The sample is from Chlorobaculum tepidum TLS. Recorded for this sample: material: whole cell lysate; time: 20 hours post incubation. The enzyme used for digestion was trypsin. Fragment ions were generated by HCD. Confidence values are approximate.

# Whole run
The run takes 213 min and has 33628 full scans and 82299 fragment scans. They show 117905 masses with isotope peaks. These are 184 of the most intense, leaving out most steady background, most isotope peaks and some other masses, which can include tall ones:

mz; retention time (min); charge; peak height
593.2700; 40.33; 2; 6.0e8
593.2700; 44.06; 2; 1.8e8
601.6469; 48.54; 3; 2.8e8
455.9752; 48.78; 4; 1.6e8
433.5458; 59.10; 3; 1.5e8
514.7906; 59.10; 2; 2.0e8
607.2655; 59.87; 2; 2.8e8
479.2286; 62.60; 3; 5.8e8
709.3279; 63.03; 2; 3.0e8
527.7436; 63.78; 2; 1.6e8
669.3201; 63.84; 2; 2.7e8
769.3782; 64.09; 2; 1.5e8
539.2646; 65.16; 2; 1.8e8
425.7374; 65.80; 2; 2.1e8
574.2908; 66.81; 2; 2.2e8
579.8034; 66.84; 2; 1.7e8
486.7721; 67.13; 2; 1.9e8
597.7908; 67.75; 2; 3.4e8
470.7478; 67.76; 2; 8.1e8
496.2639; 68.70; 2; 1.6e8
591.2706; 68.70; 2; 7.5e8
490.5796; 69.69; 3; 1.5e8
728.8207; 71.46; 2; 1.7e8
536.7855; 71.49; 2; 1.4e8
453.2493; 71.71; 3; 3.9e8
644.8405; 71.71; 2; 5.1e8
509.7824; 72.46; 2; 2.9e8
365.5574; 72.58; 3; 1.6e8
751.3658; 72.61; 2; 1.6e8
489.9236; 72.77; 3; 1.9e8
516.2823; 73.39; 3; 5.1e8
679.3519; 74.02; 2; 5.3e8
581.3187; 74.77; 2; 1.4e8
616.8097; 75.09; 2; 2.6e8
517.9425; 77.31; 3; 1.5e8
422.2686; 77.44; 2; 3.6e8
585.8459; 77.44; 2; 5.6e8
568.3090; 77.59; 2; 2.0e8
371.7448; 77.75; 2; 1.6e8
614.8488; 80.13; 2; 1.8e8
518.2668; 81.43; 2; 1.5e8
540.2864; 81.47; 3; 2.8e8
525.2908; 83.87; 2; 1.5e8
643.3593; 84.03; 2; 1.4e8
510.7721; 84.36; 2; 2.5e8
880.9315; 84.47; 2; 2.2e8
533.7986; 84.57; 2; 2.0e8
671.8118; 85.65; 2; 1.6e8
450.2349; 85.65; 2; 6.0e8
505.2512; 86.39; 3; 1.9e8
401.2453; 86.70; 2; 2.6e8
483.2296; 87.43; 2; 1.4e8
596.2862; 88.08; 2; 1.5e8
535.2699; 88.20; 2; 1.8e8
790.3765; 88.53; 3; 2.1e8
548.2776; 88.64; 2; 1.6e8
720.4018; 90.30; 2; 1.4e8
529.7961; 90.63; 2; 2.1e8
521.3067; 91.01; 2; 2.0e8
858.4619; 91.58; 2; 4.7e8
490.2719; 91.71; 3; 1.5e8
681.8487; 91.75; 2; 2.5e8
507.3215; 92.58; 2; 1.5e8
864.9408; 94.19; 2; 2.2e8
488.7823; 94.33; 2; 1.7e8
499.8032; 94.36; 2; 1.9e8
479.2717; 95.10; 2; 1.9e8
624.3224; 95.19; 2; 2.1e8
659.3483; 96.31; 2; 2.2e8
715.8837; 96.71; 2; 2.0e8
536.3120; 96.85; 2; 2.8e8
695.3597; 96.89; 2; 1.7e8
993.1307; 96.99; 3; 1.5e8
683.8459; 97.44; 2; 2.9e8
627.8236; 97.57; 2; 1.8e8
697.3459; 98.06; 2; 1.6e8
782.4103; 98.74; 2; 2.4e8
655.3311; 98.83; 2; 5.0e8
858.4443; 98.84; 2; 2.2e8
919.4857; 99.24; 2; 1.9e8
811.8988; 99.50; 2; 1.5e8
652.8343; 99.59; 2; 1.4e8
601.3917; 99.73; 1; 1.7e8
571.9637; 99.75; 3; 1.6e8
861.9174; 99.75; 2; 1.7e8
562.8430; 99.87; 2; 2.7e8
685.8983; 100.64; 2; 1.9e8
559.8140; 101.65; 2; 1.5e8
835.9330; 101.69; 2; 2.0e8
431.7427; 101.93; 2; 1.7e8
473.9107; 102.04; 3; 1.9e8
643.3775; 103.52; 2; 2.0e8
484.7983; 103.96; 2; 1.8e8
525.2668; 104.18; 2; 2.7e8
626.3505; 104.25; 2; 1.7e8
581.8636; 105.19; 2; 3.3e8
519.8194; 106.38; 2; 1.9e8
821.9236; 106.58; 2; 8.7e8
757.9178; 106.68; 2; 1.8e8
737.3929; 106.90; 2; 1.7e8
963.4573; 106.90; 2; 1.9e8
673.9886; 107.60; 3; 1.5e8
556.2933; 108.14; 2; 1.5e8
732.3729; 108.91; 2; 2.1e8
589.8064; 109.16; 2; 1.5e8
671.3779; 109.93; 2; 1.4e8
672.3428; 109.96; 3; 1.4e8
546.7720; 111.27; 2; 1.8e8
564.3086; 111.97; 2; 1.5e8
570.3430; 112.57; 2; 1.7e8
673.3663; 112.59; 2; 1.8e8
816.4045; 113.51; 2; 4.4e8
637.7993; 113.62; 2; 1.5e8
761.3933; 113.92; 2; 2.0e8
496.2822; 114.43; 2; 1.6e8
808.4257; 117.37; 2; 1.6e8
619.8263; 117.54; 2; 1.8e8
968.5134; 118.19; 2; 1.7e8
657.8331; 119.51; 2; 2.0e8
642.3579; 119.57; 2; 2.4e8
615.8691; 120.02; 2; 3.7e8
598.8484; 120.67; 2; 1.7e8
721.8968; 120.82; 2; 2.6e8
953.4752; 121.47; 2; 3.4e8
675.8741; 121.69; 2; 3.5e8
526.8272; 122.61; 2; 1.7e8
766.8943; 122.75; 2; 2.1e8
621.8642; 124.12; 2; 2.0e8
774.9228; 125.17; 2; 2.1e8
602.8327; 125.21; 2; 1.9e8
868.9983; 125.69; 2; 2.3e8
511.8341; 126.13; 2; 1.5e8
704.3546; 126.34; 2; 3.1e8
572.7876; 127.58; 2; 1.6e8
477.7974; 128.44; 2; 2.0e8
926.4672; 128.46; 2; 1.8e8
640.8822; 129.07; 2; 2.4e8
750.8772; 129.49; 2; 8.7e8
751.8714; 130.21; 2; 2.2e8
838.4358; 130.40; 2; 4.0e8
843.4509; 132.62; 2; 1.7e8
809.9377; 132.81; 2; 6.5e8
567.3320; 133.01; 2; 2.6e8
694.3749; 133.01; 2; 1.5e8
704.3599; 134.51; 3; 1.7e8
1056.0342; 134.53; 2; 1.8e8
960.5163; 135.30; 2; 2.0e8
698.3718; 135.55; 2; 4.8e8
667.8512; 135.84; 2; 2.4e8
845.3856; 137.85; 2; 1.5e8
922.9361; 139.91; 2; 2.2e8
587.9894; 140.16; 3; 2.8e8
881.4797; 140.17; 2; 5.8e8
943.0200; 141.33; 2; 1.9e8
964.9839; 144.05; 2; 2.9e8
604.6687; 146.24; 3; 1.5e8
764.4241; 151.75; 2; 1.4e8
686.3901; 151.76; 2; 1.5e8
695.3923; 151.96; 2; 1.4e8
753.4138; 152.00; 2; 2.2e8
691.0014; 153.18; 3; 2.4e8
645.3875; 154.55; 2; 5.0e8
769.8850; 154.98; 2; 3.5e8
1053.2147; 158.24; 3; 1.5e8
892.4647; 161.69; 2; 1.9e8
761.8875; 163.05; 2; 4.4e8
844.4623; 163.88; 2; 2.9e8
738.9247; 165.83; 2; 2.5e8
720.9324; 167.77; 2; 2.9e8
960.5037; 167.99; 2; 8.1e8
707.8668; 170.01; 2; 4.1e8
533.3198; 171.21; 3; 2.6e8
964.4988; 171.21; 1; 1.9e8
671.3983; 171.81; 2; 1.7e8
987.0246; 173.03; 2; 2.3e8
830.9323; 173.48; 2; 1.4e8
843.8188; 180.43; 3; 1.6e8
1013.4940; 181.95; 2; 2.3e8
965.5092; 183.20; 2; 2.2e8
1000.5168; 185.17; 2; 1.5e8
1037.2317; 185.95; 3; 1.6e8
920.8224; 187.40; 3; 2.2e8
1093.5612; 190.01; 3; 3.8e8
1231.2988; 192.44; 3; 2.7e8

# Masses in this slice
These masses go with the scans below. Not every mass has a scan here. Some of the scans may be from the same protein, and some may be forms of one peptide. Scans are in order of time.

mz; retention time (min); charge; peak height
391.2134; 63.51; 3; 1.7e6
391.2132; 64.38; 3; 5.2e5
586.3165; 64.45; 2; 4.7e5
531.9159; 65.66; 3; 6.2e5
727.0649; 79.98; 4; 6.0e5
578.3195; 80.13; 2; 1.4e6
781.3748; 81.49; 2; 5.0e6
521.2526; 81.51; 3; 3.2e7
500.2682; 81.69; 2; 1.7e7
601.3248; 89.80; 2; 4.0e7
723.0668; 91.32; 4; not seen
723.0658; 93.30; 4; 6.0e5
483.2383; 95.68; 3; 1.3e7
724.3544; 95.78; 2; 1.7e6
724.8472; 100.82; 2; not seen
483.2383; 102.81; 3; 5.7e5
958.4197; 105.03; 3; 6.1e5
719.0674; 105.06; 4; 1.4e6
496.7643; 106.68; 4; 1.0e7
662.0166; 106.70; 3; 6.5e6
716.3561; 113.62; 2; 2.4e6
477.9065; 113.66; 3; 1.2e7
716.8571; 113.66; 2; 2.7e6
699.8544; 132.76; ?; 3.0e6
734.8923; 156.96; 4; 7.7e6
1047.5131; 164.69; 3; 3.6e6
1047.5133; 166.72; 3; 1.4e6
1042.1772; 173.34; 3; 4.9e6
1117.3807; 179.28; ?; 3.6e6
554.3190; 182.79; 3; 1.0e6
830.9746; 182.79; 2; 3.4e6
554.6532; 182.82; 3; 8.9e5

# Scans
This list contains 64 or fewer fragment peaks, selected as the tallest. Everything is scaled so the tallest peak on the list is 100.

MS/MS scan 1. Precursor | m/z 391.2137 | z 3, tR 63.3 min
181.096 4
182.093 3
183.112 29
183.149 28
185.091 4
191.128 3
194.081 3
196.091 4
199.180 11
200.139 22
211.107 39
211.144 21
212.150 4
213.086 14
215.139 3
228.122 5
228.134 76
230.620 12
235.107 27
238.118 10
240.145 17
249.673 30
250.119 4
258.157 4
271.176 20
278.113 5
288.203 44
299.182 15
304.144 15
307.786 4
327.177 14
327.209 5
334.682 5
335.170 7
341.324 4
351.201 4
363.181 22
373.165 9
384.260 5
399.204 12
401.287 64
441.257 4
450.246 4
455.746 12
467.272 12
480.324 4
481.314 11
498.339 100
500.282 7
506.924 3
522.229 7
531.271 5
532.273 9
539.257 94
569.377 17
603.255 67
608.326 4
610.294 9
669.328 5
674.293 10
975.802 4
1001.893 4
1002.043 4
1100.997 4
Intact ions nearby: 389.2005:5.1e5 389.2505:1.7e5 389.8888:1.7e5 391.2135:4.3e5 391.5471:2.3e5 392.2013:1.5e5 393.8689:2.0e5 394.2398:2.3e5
Identified fragments: 288.203: y2+ | 401.287: y3+ | 498.339: y4+ | 249.673: y4++ | 569.377: y5+ | 304.144: b2+ | 196.091: b3++ | 603.255: b5+ | 674.293: b6+ | 271.176: y2-NH3+ | 384.260: y3-NH3+ | 481.314: y4-NH3+ | 240.145: b2-CH4SO+ | 327.177: b3-CH4SO+ | 373.165: b3-H2O+ | 539.257: b5-CH4SO+ | 610.294: b6-CH4SO+ | 363.181: a3+ | 183.149: internal-PI-CO | 185.091: internal-SP | 211.144: internal-PI | 213.086: internal-PD
Peptide call: RM(ox)SPDAPIIR
Estimated probability: 0.99

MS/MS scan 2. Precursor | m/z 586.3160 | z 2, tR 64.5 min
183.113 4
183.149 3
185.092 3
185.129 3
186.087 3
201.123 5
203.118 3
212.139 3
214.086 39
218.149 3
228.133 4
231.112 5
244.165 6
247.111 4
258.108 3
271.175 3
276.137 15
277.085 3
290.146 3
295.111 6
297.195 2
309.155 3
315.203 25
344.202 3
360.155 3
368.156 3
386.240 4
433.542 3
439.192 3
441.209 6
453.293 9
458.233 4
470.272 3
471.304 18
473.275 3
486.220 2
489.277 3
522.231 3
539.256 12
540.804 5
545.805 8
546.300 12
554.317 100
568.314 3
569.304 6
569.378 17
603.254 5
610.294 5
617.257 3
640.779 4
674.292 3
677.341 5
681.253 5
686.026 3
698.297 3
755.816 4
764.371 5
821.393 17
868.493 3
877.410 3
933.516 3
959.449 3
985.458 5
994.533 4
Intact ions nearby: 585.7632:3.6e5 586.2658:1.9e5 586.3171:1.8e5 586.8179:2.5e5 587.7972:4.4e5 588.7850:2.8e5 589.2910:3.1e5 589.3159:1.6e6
The same neutral mass as scan 1, at another charge. The peaks in common include that scan's b5+, b6+ and y5+.
Identified fragments: 569.378: y5+ | 868.493: y8+ | 603.254: b5+ | 674.292: b6+ | 271.175: y2-NH3+ | 539.256: b5-CH4SO+ | 610.294: b6-CH4SO+ | 933.516: b9-CH4SO+ | 554.317: precursor-CH4SO++
Peptide call: RM(ox)SPDAPIIR
Estimated probability: 0.90
Probable second peptide in the scan: NAYGSMGGGSLR (2+, m/z 585.27): 186.087: b2+ | 489.277: y5+ | 546.300: y6+ | 677.341: y7+ | 764.371: y8+ | 821.393: y9+

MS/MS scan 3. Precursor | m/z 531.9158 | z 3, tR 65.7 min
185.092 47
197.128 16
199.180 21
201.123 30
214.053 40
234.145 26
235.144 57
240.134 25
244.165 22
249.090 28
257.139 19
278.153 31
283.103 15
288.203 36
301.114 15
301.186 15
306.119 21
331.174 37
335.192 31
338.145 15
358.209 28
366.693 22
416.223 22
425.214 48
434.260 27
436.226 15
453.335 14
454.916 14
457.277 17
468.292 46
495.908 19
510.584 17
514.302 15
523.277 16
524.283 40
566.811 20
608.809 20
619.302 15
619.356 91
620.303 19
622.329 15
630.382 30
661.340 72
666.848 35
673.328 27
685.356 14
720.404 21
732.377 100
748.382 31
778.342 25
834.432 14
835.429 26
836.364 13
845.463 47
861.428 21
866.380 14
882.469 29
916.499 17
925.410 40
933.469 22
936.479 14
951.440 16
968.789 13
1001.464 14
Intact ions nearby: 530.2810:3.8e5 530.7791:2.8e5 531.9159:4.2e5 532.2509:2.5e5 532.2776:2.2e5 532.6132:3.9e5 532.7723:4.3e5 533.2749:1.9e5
Identified fragments: none made
Peptide call: not identified

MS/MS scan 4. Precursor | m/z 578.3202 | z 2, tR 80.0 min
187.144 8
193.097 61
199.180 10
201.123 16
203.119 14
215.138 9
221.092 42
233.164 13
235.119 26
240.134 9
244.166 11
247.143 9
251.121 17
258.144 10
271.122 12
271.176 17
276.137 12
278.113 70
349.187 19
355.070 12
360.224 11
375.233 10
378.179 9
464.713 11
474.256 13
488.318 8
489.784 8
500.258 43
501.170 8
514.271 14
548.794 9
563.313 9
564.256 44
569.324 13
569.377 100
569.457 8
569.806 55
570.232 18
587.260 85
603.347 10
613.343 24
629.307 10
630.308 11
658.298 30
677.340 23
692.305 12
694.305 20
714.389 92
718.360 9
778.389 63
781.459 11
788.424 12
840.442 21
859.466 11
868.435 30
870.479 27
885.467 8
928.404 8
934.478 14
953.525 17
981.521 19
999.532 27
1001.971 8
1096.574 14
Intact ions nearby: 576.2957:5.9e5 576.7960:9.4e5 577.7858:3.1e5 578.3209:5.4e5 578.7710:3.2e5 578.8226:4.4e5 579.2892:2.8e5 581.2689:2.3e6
Relative to scan 2, this peptide measures about 15.99 Da lighter. Recurring here: scan 2's y5+. Shifted by that mass: that scan's b5+ to 587.260, b6+ to 658.298.
Identified fragments: 569.377: y5+ | 781.459: y7+ | 999.532: y9+ | 587.260: b5+ | 658.298: b6+ | 378.179: b7++ | 868.435: b8+ | 981.521: b9+ | 271.176: y2-NH3+ | 271.122: b2-NH3+ | 570.232: b5-NH3+ | 630.308: a6+ | 840.442: a8+ | 953.525: a9+ | 569.806: precursor-NH3++
Peptide call: RMSPDAPIIR
Estimated probability: 0.99
Probable second peptide in the scan: GYGVTLGNAM(ox)R (2+, m/z 577.79): 221.092: b2+ | 278.113: b3+ | 564.256: y5+ | 677.340: y6+ | 778.389: y7+ | 934.478: y9+

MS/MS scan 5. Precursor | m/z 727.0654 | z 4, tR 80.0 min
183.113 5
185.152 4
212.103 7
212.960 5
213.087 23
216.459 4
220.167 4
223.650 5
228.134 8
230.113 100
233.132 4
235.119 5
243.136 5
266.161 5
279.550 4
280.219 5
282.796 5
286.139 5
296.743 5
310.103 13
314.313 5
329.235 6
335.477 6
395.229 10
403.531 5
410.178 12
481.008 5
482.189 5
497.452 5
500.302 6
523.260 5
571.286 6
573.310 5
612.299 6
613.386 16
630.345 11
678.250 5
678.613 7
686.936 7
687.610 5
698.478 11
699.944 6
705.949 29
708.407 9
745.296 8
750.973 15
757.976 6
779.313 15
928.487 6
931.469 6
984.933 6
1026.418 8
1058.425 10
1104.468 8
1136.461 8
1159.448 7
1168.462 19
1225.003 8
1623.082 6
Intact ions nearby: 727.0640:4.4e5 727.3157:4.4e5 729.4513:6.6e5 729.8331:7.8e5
Identified fragments: 230.113: y2+ | 686.936: b18+++ | 1058.425: b19++ | 705.949: b19+++ | 1168.462: b21++ | 779.313: b21+++ | 1225.003: b22++ | 212.103: y2-H2O+ | 213.087: y2-NH3+ | 183.113: b2-NH3+ | 1159.448: b21-H2O++ | 228.134: internal-IN | 286.139: internal-GLD
Peptide call: AKENDEM(ox)SGLDHSM(ox)HSEQGYGLINPN
Estimated probability: 0.60

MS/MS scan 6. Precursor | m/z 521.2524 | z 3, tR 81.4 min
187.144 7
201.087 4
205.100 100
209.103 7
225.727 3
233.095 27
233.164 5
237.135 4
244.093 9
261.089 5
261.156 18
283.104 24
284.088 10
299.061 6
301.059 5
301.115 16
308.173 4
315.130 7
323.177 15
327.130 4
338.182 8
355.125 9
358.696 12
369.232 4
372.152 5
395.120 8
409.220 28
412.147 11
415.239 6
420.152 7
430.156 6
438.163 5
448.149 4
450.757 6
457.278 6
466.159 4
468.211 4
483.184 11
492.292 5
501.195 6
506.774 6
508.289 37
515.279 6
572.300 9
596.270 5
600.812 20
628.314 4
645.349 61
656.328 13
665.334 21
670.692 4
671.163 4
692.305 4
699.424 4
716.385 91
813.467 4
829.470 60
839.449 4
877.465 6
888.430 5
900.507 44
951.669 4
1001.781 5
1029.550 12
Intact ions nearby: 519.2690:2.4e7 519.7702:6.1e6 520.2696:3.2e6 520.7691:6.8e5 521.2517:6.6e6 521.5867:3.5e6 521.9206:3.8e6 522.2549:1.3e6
Identified fragments: 338.182: y2+ | 409.220: y3+ | 508.289: y4+ | 645.349: y5+ | 323.177: y5++ | 716.385: y6+ | 358.696: y6++ | 829.470: y7+ | 415.239: y7++ | 900.507: y8+ | 450.757: y8++ | 1029.550: y9+ | 515.279: y9++ | 572.300: y10++ | 600.812: y11++ | 665.334: y12++ | 233.095: b2+ | 656.328: y12-H2O++ | 205.100: a2+ | 201.087: internal-EA | 209.103: internal-AH | 237.135: internal-HV | 244.093: internal-NE | 261.089: internal-ME | 283.104: internal-EGN-H2O | 301.115: internal-EGN | 308.173: internal-AHV | 315.130: internal-NEA | 372.152: internal-GNEA | 430.156: internal-EGNE
Peptide call: TMEGNEALAHVAYR
Estimated probability: 0.99

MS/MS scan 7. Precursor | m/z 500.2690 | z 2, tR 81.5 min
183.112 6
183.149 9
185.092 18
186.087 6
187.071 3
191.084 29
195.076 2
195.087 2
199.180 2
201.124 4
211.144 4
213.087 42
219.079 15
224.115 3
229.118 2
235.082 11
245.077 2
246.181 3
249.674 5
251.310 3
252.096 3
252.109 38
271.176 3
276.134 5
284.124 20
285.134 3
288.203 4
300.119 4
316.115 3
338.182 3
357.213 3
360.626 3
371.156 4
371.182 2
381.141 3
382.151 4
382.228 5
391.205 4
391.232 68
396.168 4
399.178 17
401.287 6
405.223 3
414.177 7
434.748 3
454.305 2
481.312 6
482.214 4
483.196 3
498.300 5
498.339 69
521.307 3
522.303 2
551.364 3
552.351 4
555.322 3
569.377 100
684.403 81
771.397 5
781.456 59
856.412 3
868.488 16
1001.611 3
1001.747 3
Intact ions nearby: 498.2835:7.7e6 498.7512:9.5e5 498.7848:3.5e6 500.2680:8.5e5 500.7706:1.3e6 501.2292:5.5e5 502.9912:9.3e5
Against scan 1, the neutral mass is about 172.10 Da lighter. Recurring here: that scan's y2+, y3+, y4+, y4++ and y5+.
Identified fragments: 288.203: y2+ | 401.287: y3+ | 498.339: y4+ | 249.674: y4++ | 569.377: y5+ | 684.403: y6+ | 781.456: y7+ | 391.232: y7++ | 868.488: y8+ | 434.748: y8++ | 219.079: b2+ | 271.176: y2-NH3+ | 481.312: y4-NH3+ | 552.351: y5-NH3+ | 382.228: y7-H2O++ | 191.084: a2+ | 183.149: internal-PI-CO | 185.092: internal-SP | 187.071: internal-DA | 211.144: internal-PI | 213.087: internal-PD | 284.124: internal-PDA | 300.119: internal-SPD | 371.156: internal-SPDA
Peptide call: MSPDAPIIR
Estimated probability: 0.99

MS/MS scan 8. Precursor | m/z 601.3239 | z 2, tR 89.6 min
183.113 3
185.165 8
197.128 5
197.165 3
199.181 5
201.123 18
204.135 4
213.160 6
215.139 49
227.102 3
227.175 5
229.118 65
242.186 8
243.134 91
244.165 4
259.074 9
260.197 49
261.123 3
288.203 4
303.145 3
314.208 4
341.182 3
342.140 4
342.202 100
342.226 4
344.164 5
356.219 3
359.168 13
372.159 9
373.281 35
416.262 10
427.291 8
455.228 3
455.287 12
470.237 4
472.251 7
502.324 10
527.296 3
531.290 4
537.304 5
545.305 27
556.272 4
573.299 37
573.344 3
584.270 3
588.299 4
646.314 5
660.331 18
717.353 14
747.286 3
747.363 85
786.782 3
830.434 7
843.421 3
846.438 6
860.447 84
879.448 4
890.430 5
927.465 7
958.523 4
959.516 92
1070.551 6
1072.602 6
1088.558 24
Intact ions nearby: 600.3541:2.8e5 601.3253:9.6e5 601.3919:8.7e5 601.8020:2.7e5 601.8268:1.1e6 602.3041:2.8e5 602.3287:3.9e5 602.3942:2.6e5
Identified fragments: 288.203: y2+ | 416.262: y3+ | 545.305: y4+ | 660.331: y5+ | 747.363: y6+ | 860.447: y7+ | 959.516: y8+ | 1088.558: y9+ | 243.134: b2+ | 342.202: b3+ | 455.287: b4+ | 527.296: y4-H2O+ | 843.421: y7-NH3+ | 1070.551: y9-H2O+ | 215.139: a2+ | 314.208: a3+ | 427.291: a4+ | 183.113: internal-LS-H2O | 185.165: internal-VL-CO | 201.123: internal-LS | 213.160: internal-VL | 229.118: internal-EV
Peptide call: IEVLSDEQIR
Estimated probability: 0.99

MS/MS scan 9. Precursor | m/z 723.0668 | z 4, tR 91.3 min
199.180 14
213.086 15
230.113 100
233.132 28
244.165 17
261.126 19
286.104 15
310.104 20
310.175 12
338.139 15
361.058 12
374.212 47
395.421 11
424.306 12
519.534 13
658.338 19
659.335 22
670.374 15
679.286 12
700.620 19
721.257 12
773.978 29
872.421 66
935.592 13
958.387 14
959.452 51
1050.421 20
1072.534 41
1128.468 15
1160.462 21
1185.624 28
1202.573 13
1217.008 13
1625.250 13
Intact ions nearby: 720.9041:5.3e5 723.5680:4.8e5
Identified fragments: 230.113: y2+ | 1050.421: b19++ | 700.620: b19+++ | 1160.462: b21++ | 773.978: b21+++ | 1217.008: b22++ | 213.086: y2-NH3+
Peptide call: AKENDEM(ox)SGLDHSMHSEQGYGLINPN
Estimated probability: 0.35
Not ruled out: AKENDEMSGLDHSM(ox)HSEQGYGLINPN, probability 0.25
The peaks do not settle the modification site.

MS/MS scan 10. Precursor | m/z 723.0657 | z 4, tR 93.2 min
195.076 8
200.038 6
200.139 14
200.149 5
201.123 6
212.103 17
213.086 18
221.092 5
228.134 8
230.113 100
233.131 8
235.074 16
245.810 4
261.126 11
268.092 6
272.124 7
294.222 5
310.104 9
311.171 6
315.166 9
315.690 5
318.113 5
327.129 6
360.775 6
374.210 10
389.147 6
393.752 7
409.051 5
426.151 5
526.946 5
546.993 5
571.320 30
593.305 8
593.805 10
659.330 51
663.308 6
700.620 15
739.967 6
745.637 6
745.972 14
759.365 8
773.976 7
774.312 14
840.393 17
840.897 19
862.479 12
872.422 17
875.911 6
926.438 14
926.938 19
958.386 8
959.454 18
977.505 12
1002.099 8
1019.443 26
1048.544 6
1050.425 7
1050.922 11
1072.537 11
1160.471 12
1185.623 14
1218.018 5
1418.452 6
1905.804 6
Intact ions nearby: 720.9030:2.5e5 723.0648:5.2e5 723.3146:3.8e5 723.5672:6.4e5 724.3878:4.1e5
Identified fragments: 230.113: y2+ | 200.139: b2+ | 1050.425: b19++ | 700.620: b19+++ | 1160.471: b21++ | 773.976: b21+++ | 212.103: y2-H2O+ | 213.086: y2-NH3+ | 327.129: y3-NH3+ | 311.171: b3-H2O+ | 774.312: b21+++ isotope | 1050.922: b19++ isotope
Peptide call: AKENDEM(ox)SGLDHSMHSEQGYGLINPN
Estimated probability: 0.35
Not ruled out: AKENDEMSGLDHSM(ox)HSEQGYGLINPN, probability 0.25
The peaks do not settle the modification site.

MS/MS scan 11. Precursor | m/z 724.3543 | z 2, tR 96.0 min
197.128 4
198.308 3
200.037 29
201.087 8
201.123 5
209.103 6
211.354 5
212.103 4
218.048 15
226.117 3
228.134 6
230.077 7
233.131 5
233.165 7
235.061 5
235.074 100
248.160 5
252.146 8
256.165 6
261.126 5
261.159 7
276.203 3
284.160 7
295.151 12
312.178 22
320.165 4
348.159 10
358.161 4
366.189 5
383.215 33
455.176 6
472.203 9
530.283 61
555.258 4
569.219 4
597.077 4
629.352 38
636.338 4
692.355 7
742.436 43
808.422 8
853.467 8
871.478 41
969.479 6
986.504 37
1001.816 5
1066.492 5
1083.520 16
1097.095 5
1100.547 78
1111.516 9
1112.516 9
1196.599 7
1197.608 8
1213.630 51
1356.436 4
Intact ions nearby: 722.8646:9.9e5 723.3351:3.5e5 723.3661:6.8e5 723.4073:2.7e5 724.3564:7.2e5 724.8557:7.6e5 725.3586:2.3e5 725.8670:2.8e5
Identified fragments: 312.178: y2+ | 383.215: y3+ | 530.283: y4+ | 629.352: y5+ | 742.436: y6+ | 871.478: y7+ | 986.504: y8+ | 1100.547: y9+ | 1213.630: y10+ | 235.074: b2+ | 348.159: b3+ | 295.151: y2-NH3+ | 366.189: y3-NH3+ | 853.467: y7-H2O+ | 969.479: y8-NH3+ | 1083.520: y9-NH3+ | 1196.599: y10-NH3+ | 284.160: b3-CH4SO+ | 320.165: a3+ | 692.355: precursor-CH4SO++ | 209.103: internal-AH | 228.134: internal-IN | 230.077: internal-ND | 233.131: internal-M(ox)I-CO | 261.126: internal-M(ox)I | 358.161: internal-DEL | 472.203: internal-INDE | 1197.608: y10-NH3+ isotope
Peptide call: SM(ox)INDELVFAHR
Estimated probability: 0.99

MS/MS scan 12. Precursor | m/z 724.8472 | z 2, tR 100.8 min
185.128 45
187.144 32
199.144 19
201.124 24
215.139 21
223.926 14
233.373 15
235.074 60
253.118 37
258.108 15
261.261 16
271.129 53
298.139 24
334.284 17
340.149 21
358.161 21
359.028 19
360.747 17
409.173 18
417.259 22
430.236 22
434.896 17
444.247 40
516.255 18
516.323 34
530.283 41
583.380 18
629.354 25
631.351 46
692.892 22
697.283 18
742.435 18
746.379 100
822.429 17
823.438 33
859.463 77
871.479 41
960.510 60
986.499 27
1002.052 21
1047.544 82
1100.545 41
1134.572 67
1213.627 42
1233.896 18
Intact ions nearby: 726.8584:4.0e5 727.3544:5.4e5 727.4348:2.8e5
Identified fragments: 530.283: y4+ | 629.354: y5+ | 742.435: y6+ | 871.479: y7+ | 986.499: y8+ | 1100.545: y9+ | 1213.627: y10+ | 235.074: b2+ | 340.149: internal-DEL-H2O | 358.161: internal-DEL
Peptide call: SM(ox)INDELVFAHR at M+1
Estimated probability: 0.90

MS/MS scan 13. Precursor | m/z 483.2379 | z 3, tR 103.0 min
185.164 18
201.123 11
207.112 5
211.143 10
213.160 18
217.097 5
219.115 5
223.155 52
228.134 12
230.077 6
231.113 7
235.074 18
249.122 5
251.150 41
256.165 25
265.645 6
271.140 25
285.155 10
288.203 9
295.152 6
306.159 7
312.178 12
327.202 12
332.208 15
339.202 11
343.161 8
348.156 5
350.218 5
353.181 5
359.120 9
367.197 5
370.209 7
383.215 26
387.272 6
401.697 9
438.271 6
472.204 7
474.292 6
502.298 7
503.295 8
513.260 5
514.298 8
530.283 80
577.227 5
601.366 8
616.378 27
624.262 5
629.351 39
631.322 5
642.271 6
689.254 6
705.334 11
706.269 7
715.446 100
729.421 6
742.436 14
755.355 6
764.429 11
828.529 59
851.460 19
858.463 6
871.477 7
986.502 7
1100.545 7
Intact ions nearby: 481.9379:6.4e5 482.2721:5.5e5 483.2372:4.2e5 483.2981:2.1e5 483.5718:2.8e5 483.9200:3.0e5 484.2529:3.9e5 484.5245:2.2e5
The same neutral mass as scan 11, at another charge, but 7 min later. Recurring here: that scan's y2+, y3+, y4+, y5+, y6+, y7+, y8+ and y9+.
Identified fragments: 312.178: y2+ | 383.215: y3+ | 530.283: y4+ | 265.645: y4++ | 629.351: y5+ | 742.436: y6+ | 871.477: y7+ | 986.502: y8+ | 1100.545: y9+ | 235.074: b2+ | 348.156: b3+ | 577.227: b5+ | 706.269: b6+ | 295.152: y2-NH3+ | 513.260: y4-NH3+ | 642.271: b6-CH4SO+ | 755.355: b7-CH4SO+ | 343.161: internal-IND | 359.120: internal-NDE | 472.204: internal-INDE
Peptide call: SM(ox)INDELVFAHR
Estimated probability: 0.99

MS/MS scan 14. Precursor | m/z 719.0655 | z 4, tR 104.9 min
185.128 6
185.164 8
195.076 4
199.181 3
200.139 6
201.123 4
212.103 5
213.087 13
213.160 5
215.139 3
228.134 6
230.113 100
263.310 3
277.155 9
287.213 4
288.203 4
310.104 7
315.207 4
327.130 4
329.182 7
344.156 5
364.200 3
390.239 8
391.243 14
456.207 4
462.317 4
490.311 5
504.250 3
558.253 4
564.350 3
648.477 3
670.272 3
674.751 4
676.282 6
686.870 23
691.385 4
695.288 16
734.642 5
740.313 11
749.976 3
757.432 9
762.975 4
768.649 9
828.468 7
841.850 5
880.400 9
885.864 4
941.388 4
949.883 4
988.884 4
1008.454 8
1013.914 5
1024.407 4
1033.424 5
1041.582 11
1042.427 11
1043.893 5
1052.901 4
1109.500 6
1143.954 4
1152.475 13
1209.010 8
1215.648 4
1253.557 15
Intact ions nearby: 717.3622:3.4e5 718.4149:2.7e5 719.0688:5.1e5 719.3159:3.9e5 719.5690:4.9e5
Identified fragments: 230.113: y2+ | 344.156: y3+ | 200.139: b2+ | 329.182: b3+ | 558.253: b5+ | 841.850: b15++ | 949.883: b17++ | 1013.914: b18++ | 676.282: b18+++ | 1042.427: b19++ | 695.288: b19+++ | 1152.475: b21++ | 768.649: b21+++ | 1209.010: b22++ | 212.103: y2-H2O+ | 213.087: y2-NH3+ | 327.130: y3-NH3+ | 670.272: b6-NH3+ | 1033.424: b19-H2O++ | 1143.954: b21-NH3++ | 228.134: internal-IN
Peptide call: AKENDEMSGLDHSMHSEQGYGLINPN
Estimated probability: 0.90

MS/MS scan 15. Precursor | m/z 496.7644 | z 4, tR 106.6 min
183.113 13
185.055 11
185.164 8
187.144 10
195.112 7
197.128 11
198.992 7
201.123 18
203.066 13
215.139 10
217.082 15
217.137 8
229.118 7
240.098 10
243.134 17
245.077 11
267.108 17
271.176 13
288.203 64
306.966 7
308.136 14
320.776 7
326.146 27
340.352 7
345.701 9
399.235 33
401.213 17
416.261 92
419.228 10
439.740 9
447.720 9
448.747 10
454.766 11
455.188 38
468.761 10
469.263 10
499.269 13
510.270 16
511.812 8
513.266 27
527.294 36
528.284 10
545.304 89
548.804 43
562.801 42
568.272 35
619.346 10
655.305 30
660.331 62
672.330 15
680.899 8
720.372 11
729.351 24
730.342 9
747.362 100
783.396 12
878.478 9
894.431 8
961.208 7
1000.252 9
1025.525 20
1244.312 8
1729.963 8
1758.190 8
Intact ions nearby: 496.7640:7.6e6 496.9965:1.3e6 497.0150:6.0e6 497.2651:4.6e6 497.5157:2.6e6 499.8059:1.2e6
Against scan 8, this peptide measures about 782.40 Da heavier. Recurring here: scan 8's y2+, y3+, y4+, y5+ and y6+. Shifted by that mass: scan 8's b2+ to 1025.525 (b9+ here).
Identified fragments: 288.203: y2+ | 416.261: y3+ | 545.304: y4+ | 660.331: y5+ | 747.362: y6+ | 326.146: b3+ | 455.188: b4+ | 568.272: b5+ | 655.305: b6+ | 783.396: b7+ | 448.747: b8++ | 1025.525: b9+ | 513.266: b9++ | 562.801: b10++ | 619.346: b11++ | 720.372: b13++ | 271.176: y2-NH3+ | 399.235: y3-NH3+ | 527.294: y4-H2O+ | 729.351: y6-H2O+ | 730.342: y6-NH3+ | 308.136: b3-H2O+ | 878.478: b8-H2O+ | 439.740: b8-H2O++ | 183.113: internal-IS-H2O | 185.055: internal-SD-H2O | 201.123: internal-IS | 203.066: internal-SD | 215.139: internal-EI-CO | 217.082: internal-DE-CO | 229.118: internal-EV | 243.134: internal-EI | 245.077: internal-DE | 267.108: internal-HE
Peptide call: TSHEISKIEVLSDEQIR
Estimated probability: 0.99

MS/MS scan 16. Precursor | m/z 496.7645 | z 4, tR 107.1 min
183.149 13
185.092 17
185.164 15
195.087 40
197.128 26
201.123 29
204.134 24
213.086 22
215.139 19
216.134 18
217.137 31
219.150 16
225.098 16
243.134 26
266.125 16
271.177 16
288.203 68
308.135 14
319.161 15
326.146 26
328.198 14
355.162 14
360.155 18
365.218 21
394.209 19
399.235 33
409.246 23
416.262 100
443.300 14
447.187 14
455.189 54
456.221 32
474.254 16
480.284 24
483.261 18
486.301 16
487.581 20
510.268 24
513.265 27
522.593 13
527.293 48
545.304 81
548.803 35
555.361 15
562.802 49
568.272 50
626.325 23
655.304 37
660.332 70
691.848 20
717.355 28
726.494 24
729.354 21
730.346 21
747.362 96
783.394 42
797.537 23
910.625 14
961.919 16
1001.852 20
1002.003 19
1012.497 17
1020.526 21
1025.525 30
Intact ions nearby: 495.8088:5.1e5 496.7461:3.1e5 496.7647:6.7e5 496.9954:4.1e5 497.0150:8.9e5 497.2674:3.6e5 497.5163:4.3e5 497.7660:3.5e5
Same precursor as scan 15. Recurring here: that scan's b9+, b9++, b10++, y2+, y3+, y4+, y5+ and y6+.
Identified fragments: 288.203: y2+ | 416.262: y3+ | 545.304: y4+ | 660.332: y5+ | 747.362: y6+ | 326.146: b3+ | 455.189: b4+ | 568.272: b5+ | 655.304: b6+ | 783.394: b7+ | 1025.525: b9+ | 513.265: b9++ | 562.802: b10++ | 271.177: y2-NH3+ | 399.235: y3-NH3+ | 527.293: y4-H2O+ | 729.354: y6-H2O+ | 308.135: b3-H2O+ | 201.123: internal-IS | 215.139: internal-EI-CO | 216.134: internal-SK | 225.098: internal-SH | 243.134: internal-EI
Peptide call: TSHEISKIEVLSDEQIR
Estimated probability: 0.99

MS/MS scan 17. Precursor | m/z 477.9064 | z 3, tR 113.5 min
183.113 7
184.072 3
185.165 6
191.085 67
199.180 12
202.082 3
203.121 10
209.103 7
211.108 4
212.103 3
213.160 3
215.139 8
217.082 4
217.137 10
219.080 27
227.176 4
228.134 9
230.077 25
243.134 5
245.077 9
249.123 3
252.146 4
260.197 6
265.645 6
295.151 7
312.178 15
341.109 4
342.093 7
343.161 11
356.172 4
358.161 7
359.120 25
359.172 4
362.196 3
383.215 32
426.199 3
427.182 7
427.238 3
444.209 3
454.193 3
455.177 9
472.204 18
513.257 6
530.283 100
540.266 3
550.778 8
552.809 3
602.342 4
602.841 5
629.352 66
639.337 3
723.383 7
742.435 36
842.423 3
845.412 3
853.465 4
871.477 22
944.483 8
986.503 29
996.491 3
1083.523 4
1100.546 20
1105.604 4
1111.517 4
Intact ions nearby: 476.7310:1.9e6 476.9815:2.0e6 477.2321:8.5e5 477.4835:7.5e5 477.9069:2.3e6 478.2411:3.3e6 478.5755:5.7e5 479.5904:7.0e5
Compared with scan 13, this peptide measures about 15.99 Da lighter. Shared peaks include that scan's y3+, y4+, y4++, y5+, y6+, y7+, y8+ and y9+. Moved by the same mass: scan 13's b2+ to 219.080.
Identified fragments: 312.178: y2+ | 383.215: y3+ | 530.283: y4+ | 265.645: y4++ | 629.352: y5+ | 742.435: y6+ | 871.477: y7+ | 986.503: y8+ | 1100.546: y9+ | 550.778: y9++ | 219.080: b2+ | 295.151: y2-NH3+ | 513.257: y4-NH3+ | 853.465: y7-H2O+ | 427.238: y7-H2O++ | 1083.523: y9-NH3+ | 191.085: a2+ | 185.165: internal-LV-CO | 202.082: internal-ND-CO | 209.103: internal-AH | 213.160: internal-LV | 215.139: internal-EL-CO | 217.082: internal-DE-CO | 228.134: internal-IN | 230.077: internal-ND | 243.134: internal-EL | 245.077: internal-DE | 341.109: internal-NDE-H2O | 343.161: internal-IND | 356.172: internal-FAH | 358.161: internal-DEL | 359.120: internal-NDE | 359.172: internal-MIN | 472.204: internal-INDE
Peptide call: SMINDELVFAHR
Estimated probability: 0.99

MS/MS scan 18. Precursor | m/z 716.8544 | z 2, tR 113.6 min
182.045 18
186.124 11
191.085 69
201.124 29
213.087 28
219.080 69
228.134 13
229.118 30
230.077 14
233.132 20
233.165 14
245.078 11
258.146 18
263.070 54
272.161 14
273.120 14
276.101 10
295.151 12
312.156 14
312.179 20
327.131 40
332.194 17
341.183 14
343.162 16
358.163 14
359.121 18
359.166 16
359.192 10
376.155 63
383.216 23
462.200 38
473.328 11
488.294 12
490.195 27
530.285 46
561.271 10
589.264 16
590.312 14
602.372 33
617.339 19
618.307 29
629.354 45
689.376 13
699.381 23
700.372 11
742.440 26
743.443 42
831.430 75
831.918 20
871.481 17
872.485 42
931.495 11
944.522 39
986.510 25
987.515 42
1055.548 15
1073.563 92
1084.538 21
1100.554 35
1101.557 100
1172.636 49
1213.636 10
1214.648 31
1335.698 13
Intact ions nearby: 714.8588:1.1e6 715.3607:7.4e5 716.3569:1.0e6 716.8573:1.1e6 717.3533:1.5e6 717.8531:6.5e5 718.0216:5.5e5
Identified fragments: 312.179: y2+ | 383.216: y3+ | 530.285: y4+ | 629.354: y5+ | 742.440: y6+ | 871.481: y7+ | 986.510: y8+ | 1100.554: y9+ | 1213.636: y10+ | 219.080: b2+ | 295.151: y2-NH3+ | 191.085: a2+ | 343.162: internal-IND | 358.163: internal-DEL | 359.121: internal-NDE | 743.443: y6+ isotope | 872.485: y7+ isotope | 987.515: y8+ isotope | 1101.557: y9+ isotope | 1214.648: y10+ isotope
Peptide call: SMINDELVFAHR at M+1
Estimated probability: 0.99

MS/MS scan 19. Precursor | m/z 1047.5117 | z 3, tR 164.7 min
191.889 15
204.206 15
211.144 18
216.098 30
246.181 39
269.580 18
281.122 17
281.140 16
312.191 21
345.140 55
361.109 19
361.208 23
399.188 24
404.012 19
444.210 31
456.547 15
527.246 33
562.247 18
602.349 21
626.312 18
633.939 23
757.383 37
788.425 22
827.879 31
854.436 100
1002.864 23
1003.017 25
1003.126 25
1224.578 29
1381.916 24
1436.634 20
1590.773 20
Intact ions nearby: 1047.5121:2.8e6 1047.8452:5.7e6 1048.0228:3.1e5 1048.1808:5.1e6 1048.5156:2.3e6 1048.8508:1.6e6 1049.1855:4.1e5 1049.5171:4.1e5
Identified fragments: 246.181: y2+ | 361.208: y3+ | 602.349: y6+ | 788.425: y7+ | 1224.578: y11+ | 827.879: y15++ | 216.098: b2+ | 345.140: b3+ | 444.210: b4+ | 626.312: b6-H2O+ | 312.191: internal-PIT
Peptide call: TNEVISIYPITPASPM(ox)GEYSDAWAAVDVK
Estimated probability: 0.90

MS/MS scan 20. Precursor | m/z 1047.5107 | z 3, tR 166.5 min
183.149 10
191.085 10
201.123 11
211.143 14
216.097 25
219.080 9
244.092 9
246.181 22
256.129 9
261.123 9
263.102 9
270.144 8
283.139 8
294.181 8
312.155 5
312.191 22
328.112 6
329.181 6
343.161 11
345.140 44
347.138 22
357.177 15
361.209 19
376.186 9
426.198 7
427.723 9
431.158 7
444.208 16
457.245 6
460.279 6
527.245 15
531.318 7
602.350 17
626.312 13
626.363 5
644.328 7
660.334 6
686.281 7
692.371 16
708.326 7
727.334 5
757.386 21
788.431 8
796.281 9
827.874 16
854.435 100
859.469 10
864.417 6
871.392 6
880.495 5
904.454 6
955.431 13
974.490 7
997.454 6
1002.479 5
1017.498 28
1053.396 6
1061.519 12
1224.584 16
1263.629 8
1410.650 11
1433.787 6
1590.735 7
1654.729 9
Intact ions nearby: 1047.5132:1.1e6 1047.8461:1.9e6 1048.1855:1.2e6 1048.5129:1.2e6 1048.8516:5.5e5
The same precursor as scan 19, but 2 min later. Shared peaks include that scan's b3+, b4+, y2+, y3+, y6+, y7+, y11+ and y15++.
Identified fragments: 246.181: y2+ | 361.209: y3+ | 460.279: y4+ | 531.318: y5+ | 602.350: y6+ | 788.431: y7+ | 859.469: y8+ | 974.490: y9+ | 1061.519: y10+ | 1224.584: y11+ | 1410.650: y13+ | 1654.729: y15+ | 827.874: y15++ | 871.392: y16++ | 955.431: y18++ | 216.097: b2+ | 345.140: b3+ | 444.208: b4+ | 644.328: b6+ | 1590.735: y15-CH4SO+ | 997.454: y19-NH3++ | 328.112: b3-NH3+ | 426.198: b4-H2O+ | 626.312: b6-H2O+ | 256.129: internal-PAS | 270.144: internal-TPA | 294.181: internal-PIT-H2O | 312.191: internal-PIT | 343.161: internal-NEV | 357.177: internal-TPAS | 431.158: internal-PM(ox)GE
Peptide call: TNEVISIYPITPASPM(ox)GEYSDAWAAVDVK
Estimated probability: 0.99
Probable second peptide in the scan: M(ox)AQFDYLINRPLTVQAFVYPPEAGQQK (3+, m/z 1047.53): 219.080: b2+ | 347.138: b3+ | 660.334: y6+ | 757.386: y7+ | 854.435: y8+ | 1017.498: y9+ | 1263.629: y11+

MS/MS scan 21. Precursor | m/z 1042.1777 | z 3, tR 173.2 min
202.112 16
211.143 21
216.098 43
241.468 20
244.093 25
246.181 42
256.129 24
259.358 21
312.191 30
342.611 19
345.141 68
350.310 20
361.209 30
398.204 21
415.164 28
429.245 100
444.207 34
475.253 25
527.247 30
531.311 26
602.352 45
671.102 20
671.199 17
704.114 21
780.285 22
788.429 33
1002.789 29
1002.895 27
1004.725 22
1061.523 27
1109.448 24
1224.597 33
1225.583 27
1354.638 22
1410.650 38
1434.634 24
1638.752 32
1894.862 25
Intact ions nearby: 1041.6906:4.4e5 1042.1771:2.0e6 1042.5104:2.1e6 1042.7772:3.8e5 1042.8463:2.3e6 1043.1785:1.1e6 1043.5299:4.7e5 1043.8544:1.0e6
Against scan 20, this peptide measures about 16.00 Da lighter. Recurring here: scan 20's y2+, y3+, y5+, y6+, y7+, y10+, y11+ and y13+. Moved by the same mass: that scan's y15+ to 1638.752.
Identified fragments: 246.181: y2+ | 361.209: y3+ | 531.311: y5+ | 602.352: y6+ | 788.429: y7+ | 1061.523: y10+ | 1224.597: y11+ | 1410.650: y13+ | 1638.752: y15+ | 216.098: b2+ | 345.141: b3+ | 444.207: b4+ | 256.129: internal-PAS | 312.191: internal-PIT | 415.164: internal-PMGE | 475.253: internal-YPIT
Peptide call: TNEVISIYPITPASPMGEYSDAWAAVDVK
Estimated probability: 0.90

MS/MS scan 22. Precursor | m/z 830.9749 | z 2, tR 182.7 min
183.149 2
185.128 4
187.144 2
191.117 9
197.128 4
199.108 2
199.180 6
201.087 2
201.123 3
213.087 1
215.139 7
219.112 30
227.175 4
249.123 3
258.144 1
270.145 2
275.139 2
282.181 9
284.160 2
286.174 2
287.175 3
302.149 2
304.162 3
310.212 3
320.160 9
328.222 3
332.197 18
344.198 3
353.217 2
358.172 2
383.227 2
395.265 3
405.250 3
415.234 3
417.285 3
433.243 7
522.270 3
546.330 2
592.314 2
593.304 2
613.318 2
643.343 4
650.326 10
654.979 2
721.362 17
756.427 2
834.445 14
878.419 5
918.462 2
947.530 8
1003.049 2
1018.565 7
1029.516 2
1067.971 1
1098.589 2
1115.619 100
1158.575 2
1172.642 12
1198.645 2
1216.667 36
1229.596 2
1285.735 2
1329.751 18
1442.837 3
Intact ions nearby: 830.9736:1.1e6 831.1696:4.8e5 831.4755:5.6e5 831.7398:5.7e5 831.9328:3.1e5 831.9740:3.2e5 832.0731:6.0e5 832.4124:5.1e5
Identified fragments: 304.162: y2+ | 522.270: y4+ | 593.304: y5+ | 650.326: y6+ | 721.362: y7+ | 834.445: y8+ | 947.530: y9+ | 1018.565: y10+ | 1115.619: y11+ | 1216.667: y12+ | 1329.751: y13+ | 1442.837: y14+ | 219.112: b2+ | 332.197: b3+ | 546.330: b5+ | 358.172: y3-NH3+ | 1098.589: y11-NH3+ | 191.117: a2+ | 185.128: internal-AI | 187.144: internal-IT-CO | 197.128: internal-IT-H2O | 199.108: internal-TP | 199.180: internal-II-CO | 201.087: internal-AE | 215.139: internal-IT | 227.175: internal-II | 270.145: internal-TPA | 282.181: internal-PAL | 310.212: internal-IIT-H2O | 328.222: internal-IIT | 383.227: internal-ITPA | 395.265: internal-PALI
Peptide call: FAIITPALIAGAFAER
Estimated probability: 0.99

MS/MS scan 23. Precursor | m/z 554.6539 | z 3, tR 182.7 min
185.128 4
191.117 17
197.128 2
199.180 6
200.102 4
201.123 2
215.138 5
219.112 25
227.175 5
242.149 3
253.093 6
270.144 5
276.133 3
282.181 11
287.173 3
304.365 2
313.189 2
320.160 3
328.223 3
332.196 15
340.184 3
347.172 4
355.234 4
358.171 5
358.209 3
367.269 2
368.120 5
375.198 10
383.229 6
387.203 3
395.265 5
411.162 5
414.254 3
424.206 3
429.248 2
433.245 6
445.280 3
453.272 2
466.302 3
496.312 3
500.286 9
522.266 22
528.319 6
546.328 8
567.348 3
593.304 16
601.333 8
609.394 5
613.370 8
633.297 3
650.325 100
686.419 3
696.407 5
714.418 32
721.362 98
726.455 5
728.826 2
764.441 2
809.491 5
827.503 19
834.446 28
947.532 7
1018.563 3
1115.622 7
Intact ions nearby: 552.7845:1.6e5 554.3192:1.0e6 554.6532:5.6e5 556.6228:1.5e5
Identified fragments: 375.198: y3+ | 522.266: y4+ | 593.304: y5+ | 650.325: y6+ | 721.362: y7+ | 834.446: y8+ | 947.532: y9+ | 1018.563: y10+ | 1115.622: y11+ | 219.112: b2+ | 332.196: b3+ | 445.280: b4+ | 546.328: b5+ | 714.418: b7+ | 827.503: b8+ | 358.171: y3-NH3+ | 633.297: y6-NH3+ | 528.319: b5-H2O+ | 696.407: b7-H2O+ | 809.491: b8-H2O+ | 191.117: a2+ | 686.419: a7+ | 185.128: internal-AI | 197.128: internal-IT-H2O | 199.180: internal-II-CO | 200.102: internal-AGA | 215.138: internal-IT | 227.175: internal-II | 242.149: internal-IAG | 270.144: internal-TPA | 276.133: internal-GAF | 282.181: internal-PAL | 313.189: internal-IAGA | 328.223: internal-IIT | 347.172: internal-AGAF | 355.234: internal-LIAG | 383.229: internal-ITPA | 395.265: internal-PALI | 466.302: internal-PALIA
Peptide call: FAIITPALIAGAFAER at M+1
Estimated probability: 0.99

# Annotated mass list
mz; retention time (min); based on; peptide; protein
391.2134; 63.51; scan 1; RM(ox)SPDAPIIR; nifJ
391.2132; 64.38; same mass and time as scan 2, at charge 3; RM(ox)SPDAPIIR; nifJ
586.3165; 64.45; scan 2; RM(ox)SPDAPIIR; nifJ
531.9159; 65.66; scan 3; unknown; -
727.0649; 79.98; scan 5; AKENDEM(ox)SGLDHSM(ox)HSEQGYGLINPN (uncertain); amt-3, if the peptide is right
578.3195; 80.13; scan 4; RMSPDAPIIR; nifJ
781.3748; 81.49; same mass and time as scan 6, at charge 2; TMEGNEALAHVAYR; nifJ
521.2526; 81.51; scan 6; TMEGNEALAHVAYR; nifJ
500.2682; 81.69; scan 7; MSPDAPIIR; nifJ
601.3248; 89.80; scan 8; IEVLSDEQIR; nifJ
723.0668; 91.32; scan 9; AKENDEM(ox)SGLDHSMHSEQGYGLINPN (only a guess); amt-3, if the peptide is right
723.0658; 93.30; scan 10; AKENDEM(ox)SGLDHSMHSEQGYGLINPN (only a guess); amt-3, if the peptide is right
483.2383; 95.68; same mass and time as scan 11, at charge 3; SM(ox)INDELVFAHR; nifJ
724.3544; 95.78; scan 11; SM(ox)INDELVFAHR; nifJ
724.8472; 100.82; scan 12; SM(ox)INDELVFAHR at M+1; nifJ
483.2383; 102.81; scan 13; SM(ox)INDELVFAHR; nifJ
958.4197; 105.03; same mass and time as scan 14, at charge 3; AKENDEMSGLDHSMHSEQGYGLINPN; amt-3
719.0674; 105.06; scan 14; AKENDEMSGLDHSMHSEQGYGLINPN; amt-3
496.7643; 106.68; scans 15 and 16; TSHEISKIEVLSDEQIR; nifJ
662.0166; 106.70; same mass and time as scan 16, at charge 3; TSHEISKIEVLSDEQIR; nifJ
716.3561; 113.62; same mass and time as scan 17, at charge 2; SMINDELVFAHR; nifJ
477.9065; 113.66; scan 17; SMINDELVFAHR; nifJ
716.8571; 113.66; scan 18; SMINDELVFAHR at M+1; nifJ
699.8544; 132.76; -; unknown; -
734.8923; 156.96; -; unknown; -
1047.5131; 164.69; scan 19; TNEVISIYPITPASPM(ox)GEYSDAWAAVDVK; nifJ
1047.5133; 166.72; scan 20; TNEVISIYPITPASPM(ox)GEYSDAWAAVDVK; nifJ
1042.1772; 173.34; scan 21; TNEVISIYPITPASPMGEYSDAWAAVDVK; nifJ
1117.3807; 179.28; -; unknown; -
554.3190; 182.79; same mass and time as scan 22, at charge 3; FAIITPALIAGAFAER; amt-3
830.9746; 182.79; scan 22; FAIITPALIAGAFAER; amt-3
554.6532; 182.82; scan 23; FAIITPALIAGAFAER at M+1; amt-3

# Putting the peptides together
- Scans 1, 2, 4, 6, 7, 8, 11, 12, 13, 15, 16, 17, 18, 19, 20 and 21: 7 peptides of Pyruvate flavodoxin/ferrodoxin oxidoreductase (nifJ, Q8KC02). These scans cover residues 7-49, 176-204 and 207-216 of its 1185 residues.
- Scans 14, 22 and 23: 2 peptides of Ammonium transporter (amt-3, Q8KG35). These scans cover residues 134-149 and 418-443 of its 443 residues. Scans 5, 9 and 10 may belong here too.